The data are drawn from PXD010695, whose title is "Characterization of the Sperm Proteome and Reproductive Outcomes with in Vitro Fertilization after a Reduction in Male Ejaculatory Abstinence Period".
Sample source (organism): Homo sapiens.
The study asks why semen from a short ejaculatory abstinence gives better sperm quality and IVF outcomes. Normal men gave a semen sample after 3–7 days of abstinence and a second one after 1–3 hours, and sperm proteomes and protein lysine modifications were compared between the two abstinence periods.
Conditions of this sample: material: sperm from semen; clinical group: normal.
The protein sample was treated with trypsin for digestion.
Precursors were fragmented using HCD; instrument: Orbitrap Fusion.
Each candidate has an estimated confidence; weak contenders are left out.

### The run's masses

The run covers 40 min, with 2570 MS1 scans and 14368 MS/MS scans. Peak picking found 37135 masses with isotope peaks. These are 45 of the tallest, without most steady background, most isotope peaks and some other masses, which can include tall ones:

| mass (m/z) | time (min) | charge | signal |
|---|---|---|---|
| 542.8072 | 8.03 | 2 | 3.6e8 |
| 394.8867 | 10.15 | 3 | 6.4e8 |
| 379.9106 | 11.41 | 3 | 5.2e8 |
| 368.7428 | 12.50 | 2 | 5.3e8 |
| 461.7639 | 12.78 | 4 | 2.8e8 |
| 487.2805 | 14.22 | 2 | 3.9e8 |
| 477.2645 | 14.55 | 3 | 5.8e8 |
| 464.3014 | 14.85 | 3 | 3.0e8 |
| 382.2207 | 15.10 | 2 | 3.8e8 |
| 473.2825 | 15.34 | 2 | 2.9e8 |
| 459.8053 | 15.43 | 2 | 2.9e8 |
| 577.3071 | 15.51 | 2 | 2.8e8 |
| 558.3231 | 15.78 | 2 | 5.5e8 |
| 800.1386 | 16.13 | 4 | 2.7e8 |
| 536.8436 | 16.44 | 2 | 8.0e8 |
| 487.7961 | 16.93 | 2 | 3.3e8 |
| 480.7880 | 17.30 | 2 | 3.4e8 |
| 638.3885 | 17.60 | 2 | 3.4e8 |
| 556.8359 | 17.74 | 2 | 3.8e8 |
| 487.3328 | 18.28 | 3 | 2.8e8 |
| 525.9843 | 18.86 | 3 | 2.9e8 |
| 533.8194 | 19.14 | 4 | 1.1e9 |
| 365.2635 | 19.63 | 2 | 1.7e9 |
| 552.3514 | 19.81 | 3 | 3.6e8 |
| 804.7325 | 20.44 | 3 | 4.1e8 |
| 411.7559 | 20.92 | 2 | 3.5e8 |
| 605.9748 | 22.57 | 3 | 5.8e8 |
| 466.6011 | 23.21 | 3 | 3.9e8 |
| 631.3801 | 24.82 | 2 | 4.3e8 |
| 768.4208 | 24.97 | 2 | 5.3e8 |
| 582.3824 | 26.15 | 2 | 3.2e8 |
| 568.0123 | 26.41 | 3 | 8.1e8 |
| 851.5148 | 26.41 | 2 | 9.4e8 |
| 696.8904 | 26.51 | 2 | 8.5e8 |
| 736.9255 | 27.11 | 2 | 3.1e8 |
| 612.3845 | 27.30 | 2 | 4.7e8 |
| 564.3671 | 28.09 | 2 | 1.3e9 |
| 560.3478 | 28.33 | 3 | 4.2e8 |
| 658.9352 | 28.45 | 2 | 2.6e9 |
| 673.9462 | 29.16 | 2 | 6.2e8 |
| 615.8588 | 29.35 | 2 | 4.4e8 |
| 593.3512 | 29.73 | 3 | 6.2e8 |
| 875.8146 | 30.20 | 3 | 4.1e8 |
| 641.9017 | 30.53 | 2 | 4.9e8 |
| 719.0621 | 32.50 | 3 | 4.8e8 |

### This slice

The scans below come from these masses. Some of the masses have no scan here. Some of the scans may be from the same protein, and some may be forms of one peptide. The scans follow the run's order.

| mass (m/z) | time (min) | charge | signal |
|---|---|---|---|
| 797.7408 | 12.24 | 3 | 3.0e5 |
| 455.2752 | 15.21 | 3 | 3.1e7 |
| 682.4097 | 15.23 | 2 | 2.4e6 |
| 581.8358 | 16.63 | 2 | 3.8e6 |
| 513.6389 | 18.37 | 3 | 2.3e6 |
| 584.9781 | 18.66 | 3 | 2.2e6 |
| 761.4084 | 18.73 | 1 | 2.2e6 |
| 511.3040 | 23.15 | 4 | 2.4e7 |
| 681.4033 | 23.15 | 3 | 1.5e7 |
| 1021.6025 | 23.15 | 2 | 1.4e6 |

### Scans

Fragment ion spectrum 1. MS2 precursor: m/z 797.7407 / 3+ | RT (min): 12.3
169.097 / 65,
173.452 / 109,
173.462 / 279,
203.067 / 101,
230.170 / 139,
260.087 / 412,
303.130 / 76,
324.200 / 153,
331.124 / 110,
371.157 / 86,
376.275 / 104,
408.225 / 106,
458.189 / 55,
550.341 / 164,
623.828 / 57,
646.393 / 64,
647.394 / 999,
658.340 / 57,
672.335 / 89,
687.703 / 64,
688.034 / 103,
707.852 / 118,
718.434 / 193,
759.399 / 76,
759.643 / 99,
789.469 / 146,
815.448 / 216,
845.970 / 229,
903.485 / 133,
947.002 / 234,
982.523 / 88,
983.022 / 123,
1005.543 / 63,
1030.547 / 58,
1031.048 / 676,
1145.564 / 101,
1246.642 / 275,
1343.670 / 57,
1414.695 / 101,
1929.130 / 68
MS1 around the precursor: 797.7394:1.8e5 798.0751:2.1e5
Potential peptides:
#1 SDGAPASDSK[+229.1629]PGSSEAAPSSK[+229.1629] (99%)
Source protein: Brain acid soluble protein 1 (BASP1, P80723)
Fragment ions:
m/z 376.275: y1
m/z 550.341: y3
m/z 647.394: y4
m/z 324.200: y4 2+
m/z 718.434: y5
m/z 789.469: y6
m/z 1005.543: y8
m/z 1246.642: y11
m/z 623.828: y11 2+
m/z 845.970: y13 2+
m/z 903.485: y14 2+
m/z 947.002: y15 2+
m/z 982.523: y16 2+
m/z 1031.048: y17 2+
m/z 203.067: b2
m/z 260.087: b3
m/z 331.124: b4
m/z 1145.564: b10
m/z 303.130: a4
m/z 169.097: AP internal
m/z 371.157: PASD internal
m/z 458.189: PASDS internal
m/z 815.448: PASDSK[+229.1629] internal
m/z 230.170: whole tag
m/z 983.022: y16 2+ isotope

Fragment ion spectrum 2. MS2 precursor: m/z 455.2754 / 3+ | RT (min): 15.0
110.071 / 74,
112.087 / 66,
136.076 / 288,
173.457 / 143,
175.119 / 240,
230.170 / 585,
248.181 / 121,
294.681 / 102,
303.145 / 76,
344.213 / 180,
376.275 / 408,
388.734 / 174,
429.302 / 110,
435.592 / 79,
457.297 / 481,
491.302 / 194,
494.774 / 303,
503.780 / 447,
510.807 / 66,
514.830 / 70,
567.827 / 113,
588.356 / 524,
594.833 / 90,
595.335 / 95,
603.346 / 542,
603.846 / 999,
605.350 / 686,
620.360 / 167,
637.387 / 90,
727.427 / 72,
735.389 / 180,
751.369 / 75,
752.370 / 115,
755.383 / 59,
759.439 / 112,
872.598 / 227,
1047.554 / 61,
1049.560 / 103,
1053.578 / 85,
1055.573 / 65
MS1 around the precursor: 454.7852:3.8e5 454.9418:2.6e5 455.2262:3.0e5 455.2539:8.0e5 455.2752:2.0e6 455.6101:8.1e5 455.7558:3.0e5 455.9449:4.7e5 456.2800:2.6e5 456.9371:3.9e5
Potential peptides:
#1 [+229.1629]-NIYRPDK[+229.1629] (99%)
Source protein: ADP-ribosyl cyclase/cyclic ADP-ribose hydrolase 1 (CD38, P28907)
Fragment ions:
m/z 376.275: y1
m/z 491.302: y2
m/z 588.356: y3
m/z 294.681: y3 2+
m/z 510.807: y6 2+
m/z 344.213: b1
m/z 457.297: b2
m/z 620.360: b3
m/z 388.734: b4 2+
m/z 494.774: b6 2+
m/z 727.427: y4-NH3
m/z 759.439: b4-NH3
m/z 429.302: a2
m/z 112.087: immonium R-NH3
m/z 136.076: immonium Y
m/z 230.170: whole tag

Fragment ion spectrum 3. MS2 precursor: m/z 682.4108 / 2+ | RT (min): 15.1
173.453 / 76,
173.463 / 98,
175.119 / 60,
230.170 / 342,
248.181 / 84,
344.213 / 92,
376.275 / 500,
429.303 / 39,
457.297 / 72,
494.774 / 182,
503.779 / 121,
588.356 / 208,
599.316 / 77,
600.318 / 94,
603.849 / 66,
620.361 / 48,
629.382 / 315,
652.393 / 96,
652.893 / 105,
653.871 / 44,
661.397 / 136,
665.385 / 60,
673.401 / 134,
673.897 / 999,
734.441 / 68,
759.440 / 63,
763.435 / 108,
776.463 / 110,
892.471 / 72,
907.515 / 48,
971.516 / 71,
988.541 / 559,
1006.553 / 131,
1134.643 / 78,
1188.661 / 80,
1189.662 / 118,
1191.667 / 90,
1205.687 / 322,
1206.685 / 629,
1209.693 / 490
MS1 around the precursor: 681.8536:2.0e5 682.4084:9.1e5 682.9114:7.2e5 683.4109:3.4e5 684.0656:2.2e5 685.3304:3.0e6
Same neutral mass as scan 2, in a different charge state and at about the same time. Recurring here: scan 2's b1, b2, b3, b6 2+, y1 and y3.
Potential peptides:
#1 [+229.1629]-NIYRPDK[+229.1629] (95%)
Source protein: ADP-ribosyl cyclase/cyclic ADP-ribose hydrolase 1 (CD38, P28907)
Fragment ions:
m/z 376.275: y1
m/z 588.356: y3
m/z 907.515: y5
m/z 344.213: b1
m/z 457.297: b2
m/z 620.361: b3
m/z 776.463: b4
m/z 988.541: b6
m/z 494.774: b6 2+
m/z 759.440: b4-NH3
m/z 971.516: b6-NH3
m/z 429.303: a2
m/z 673.401: precursor-H2O 2+
m/z 673.897: precursor-NH3 2+
m/z 230.170: whole tag

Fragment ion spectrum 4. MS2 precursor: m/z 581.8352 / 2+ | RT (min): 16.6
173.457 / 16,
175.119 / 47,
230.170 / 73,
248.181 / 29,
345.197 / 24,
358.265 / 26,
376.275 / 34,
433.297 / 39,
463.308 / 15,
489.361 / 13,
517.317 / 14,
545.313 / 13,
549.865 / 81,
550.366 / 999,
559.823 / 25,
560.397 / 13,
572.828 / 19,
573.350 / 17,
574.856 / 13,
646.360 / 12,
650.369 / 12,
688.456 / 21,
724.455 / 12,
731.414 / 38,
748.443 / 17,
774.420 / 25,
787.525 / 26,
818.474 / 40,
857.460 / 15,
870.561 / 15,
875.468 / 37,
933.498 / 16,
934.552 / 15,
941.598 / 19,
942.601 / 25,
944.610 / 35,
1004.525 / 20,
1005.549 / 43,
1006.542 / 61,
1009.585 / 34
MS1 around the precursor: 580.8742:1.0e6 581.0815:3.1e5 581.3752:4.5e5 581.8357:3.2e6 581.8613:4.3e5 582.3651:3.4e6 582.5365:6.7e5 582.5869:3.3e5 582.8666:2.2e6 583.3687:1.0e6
Potential peptides:
#1 [+229.1629]-DLSTQTIR (90%)
Source protein: Dihydroorotate dehydrogenase (quinone), mitochondrial (DHODH, Q02127)
Fragment ions:
m/z 175.119: y1
m/z 818.474: y7
m/z 345.197: b1
m/z 545.313: b3
m/z 646.360: b4
m/z 774.420: b5
m/z 875.468: b6
m/z 857.460: b6-H2O
m/z 572.828: precursor-H2O 2+
m/z 230.170: whole tag

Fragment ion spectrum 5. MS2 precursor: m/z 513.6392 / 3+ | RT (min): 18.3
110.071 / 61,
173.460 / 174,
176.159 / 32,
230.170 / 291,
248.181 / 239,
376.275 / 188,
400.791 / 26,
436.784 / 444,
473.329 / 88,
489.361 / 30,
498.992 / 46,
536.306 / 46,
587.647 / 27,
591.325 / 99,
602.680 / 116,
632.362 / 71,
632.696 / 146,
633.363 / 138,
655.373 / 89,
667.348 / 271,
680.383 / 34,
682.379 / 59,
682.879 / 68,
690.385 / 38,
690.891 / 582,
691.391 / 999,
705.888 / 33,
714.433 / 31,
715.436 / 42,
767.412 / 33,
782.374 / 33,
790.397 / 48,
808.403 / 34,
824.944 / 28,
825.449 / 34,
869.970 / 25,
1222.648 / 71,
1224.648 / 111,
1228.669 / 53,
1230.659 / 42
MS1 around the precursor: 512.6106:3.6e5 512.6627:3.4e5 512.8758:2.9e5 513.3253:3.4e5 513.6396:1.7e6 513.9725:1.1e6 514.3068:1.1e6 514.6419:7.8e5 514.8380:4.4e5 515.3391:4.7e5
Potential peptides:
#1 [+229.1629]-GK[+229.1629]LDMC[+57.0215]K[+229.1629] (99%)
Source protein: Ankyrin repeat and MYND domain-containing protein 2 (ANKMY2, Q8IV38)
Fragment ions:
m/z 376.275: y1
m/z 536.306: y2
m/z 667.348: y3
m/z 782.374: y4
m/z 436.784: b4 2+
m/z 230.170: whole tag

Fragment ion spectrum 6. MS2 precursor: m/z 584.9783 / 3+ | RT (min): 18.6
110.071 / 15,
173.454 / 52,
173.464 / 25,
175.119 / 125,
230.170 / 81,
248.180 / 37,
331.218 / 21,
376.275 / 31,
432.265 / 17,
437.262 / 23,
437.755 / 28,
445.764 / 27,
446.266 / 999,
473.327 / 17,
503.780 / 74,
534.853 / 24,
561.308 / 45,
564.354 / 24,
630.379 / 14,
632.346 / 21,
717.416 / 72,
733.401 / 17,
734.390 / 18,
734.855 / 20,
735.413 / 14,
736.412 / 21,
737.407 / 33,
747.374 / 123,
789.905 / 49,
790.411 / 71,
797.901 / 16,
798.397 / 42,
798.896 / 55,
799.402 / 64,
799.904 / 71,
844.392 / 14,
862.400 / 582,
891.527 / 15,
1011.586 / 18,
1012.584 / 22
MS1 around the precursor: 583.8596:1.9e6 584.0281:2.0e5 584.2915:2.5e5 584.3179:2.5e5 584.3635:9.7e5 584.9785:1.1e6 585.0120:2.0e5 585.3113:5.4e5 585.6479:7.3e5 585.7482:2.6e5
Potential peptides:
#1 [+229.1629]-TTEADDPFK[+229.1629]DR (99%)
Source protein: SPARC-related modular calcium-binding protein 1 (SMOC1, Q9H4F8)
Fragment ions:
m/z 175.119: y1
m/z 891.527: y5
m/z 446.266: y5 2+
m/z 503.780: y6 2+
m/z 331.218: b1
m/z 432.265: b2
m/z 561.308: b3
m/z 632.346: b4
m/z 747.374: b5
m/z 862.400: b6
m/z 789.905: b10 2+
m/z 630.379: y3-NH3
m/z 437.262: y5-H2O 2+
m/z 437.755: y5-NH3 2+
m/z 844.392: b6-H2O
m/z 717.416: DPFK[+229.1629] internal
m/z 230.170: whole tag
m/z 790.411: b10 2+ isotope

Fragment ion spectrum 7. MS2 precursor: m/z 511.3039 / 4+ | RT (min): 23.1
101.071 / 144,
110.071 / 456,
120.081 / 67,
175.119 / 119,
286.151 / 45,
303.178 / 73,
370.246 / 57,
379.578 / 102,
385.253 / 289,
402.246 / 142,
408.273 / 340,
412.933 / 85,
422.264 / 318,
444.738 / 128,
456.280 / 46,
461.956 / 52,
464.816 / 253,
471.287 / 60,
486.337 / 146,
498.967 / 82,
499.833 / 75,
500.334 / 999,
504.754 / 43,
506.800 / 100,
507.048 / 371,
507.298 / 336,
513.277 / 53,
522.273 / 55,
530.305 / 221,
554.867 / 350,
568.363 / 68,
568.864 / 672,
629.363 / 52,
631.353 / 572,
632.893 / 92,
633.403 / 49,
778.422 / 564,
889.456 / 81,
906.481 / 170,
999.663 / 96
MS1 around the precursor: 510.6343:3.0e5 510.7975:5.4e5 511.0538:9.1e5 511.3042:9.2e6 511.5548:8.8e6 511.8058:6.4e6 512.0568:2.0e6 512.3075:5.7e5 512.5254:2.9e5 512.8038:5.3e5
Potential peptides:
#1 [+229.1629]-IK[+229.1629]DLAHQFTQVQR (99%)
Source protein: ADP-ribosyl cyclase/cyclic ADP-ribose hydrolase 1 (CD38, P28907)
Fragment ions:
m/z 175.119: y1
m/z 303.178: y2
m/z 402.246: y3
m/z 530.305: y4
m/z 631.353: y5
m/z 778.422: y6
m/z 906.481: y7
m/z 522.273: y8 2+
m/z 408.273: b3 2+
m/z 464.816: b4 2+
m/z 999.663: b5
m/z 500.334: b5 2+
m/z 568.864: b6 2+
m/z 379.578: b6 3+
m/z 632.893: b7 2+
m/z 422.264: b7 3+
m/z 471.287: b8 3+
m/z 286.151: y2-NH3
m/z 513.277: y4-NH3
m/z 889.456: y7-NH3
m/z 444.738: y7-H2O 2+
m/z 506.800: precursor-H2O 4+
m/z 507.048: precursor-NH3 4+
m/z 101.071: immonium Q
m/z 110.071: immonium H
m/z 120.081: immonium F
m/z 507.298: precursor-NH3 4+ isotope

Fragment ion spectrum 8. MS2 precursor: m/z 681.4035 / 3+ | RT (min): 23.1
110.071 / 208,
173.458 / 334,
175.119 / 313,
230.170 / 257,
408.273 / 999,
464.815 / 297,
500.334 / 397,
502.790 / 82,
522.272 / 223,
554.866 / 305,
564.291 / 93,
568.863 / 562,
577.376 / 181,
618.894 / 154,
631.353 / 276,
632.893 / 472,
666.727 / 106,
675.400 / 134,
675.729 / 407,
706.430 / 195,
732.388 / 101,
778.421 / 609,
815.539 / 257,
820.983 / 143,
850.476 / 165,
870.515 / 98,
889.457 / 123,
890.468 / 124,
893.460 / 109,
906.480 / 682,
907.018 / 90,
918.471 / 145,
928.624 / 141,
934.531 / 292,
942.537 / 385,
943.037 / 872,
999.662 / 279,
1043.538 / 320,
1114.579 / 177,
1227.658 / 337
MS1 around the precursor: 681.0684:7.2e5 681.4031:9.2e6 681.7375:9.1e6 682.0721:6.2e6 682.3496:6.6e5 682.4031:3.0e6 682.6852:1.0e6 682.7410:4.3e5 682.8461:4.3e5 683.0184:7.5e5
The same neutral mass as scan 7, at another charge and at about the same time. The peaks in common include that scan's b5 2+, b6 2+, b7 2+, y1, y5, y6, y7 and y8 2+.
Potential peptides:
#1 [+229.1629]-IK[+229.1629]DLAHQFTQVQR (99%)
Source protein: ADP-ribosyl cyclase/cyclic ADP-ribose hydrolase 1 (CD38, P28907)
Fragment ions:
m/z 175.119: y1
m/z 631.353: y5
m/z 778.421: y6
m/z 906.480: y7
m/z 1043.538: y8
m/z 522.272: y8 2+
m/z 1114.579: y9
m/z 1227.658: y10
m/z 850.476: y12 2+
m/z 815.539: b3
m/z 408.273: b3 2+
m/z 928.624: b4
m/z 464.815: b4 2+
m/z 999.662: b5
m/z 500.334: b5 2+
m/z 568.863: b6 2+
m/z 632.893: b7 2+
m/z 706.430: b8 2+
m/z 820.983: b10 2+
m/z 870.515: b11 2+
m/z 889.457: y7-NH3
m/z 675.400: precursor-H2O 3+
m/z 675.729: precursor-NH3 3+
m/z 110.071: immonium H
m/z 230.170: whole tag
m/z 890.468: y7-NH3 isotope

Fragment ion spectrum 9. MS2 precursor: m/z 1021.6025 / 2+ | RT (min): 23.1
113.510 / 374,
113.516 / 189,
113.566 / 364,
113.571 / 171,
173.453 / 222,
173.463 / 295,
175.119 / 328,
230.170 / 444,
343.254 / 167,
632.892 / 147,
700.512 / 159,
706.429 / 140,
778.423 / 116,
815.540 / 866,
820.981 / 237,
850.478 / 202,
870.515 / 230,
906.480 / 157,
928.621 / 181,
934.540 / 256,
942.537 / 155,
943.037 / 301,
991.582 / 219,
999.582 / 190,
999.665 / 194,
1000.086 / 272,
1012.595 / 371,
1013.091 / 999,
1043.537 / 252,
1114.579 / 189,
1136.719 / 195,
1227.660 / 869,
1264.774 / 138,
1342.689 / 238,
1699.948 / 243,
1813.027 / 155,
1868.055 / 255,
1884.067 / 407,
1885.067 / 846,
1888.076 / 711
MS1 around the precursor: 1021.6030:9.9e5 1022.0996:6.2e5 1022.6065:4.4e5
The same neutral mass as scan 8, at another charge and at about the same time. Shared peaks include scan 8's b11 2+, y1, y6, y7, y8, y9, y10 and y12 2+.
Potential peptides:
#1 [+229.1629]-IK[+229.1629]DLAHQFTQVQR (99%)
Source protein: ADP-ribosyl cyclase/cyclic ADP-ribose hydrolase 1 (CD38, P28907)
Fragment ions:
m/z 175.119: y1
m/z 778.423: y6
m/z 906.480: y7
m/z 1043.537: y8
m/z 1114.579: y9
m/z 1227.660: y10
m/z 1342.689: y11
m/z 1699.948: y12
m/z 850.478: y12 2+
m/z 343.254: b1
m/z 700.512: b2
m/z 815.540: b3
m/z 928.621: b4
m/z 999.665: b5
m/z 1136.719: b6
m/z 1264.774: b7
m/z 632.892: b7 2+
m/z 706.429: b8 2+
m/z 820.981: b10 2+
m/z 870.515: b11 2+
m/z 934.540: b12 2+
m/z 1012.595: precursor-H2O 2+
m/z 1013.091: precursor-NH3 2+
m/z 230.170: whole tag

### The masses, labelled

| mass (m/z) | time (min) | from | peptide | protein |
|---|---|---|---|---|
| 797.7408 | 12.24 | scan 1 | SDGAPASDSK[+229.1629]PGSSEAAPSSK[+229.1629] | BASP1 |
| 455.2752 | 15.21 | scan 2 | [+229.1629]-NIYRPDK[+229.1629] | CD38 |
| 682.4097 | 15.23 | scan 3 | [+229.1629]-NIYRPDK[+229.1629] | CD38 |
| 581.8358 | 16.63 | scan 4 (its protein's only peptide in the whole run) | [+229.1629]-DLSTQTIR | DHODH (rests on one peptide) |
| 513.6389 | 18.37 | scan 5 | [+229.1629]-GK[+229.1629]LDMC[+57.0215]K[+229.1629] | ANKMY2 |
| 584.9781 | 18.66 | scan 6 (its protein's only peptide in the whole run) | [+229.1629]-TTEADDPFK[+229.1629]DR | SMOC1 (rests on one peptide) |
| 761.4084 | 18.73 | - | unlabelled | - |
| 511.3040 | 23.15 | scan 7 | [+229.1629]-IK[+229.1629]DLAHQFTQVQR | CD38 |
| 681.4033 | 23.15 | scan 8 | [+229.1629]-IK[+229.1629]DLAHQFTQVQR | CD38 |
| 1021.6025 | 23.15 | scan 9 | [+229.1629]-IK[+229.1629]DLAHQFTQVQR | CD38 |

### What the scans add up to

- Scans 2, 3, 7, 8 and 9: 2 peptides of ADP-ribosyl cyclase/cyclic ADP-ribose hydrolase 1 (CD38, P28907). These scans cover residues 128-140 and 277-283 of its 300 residues.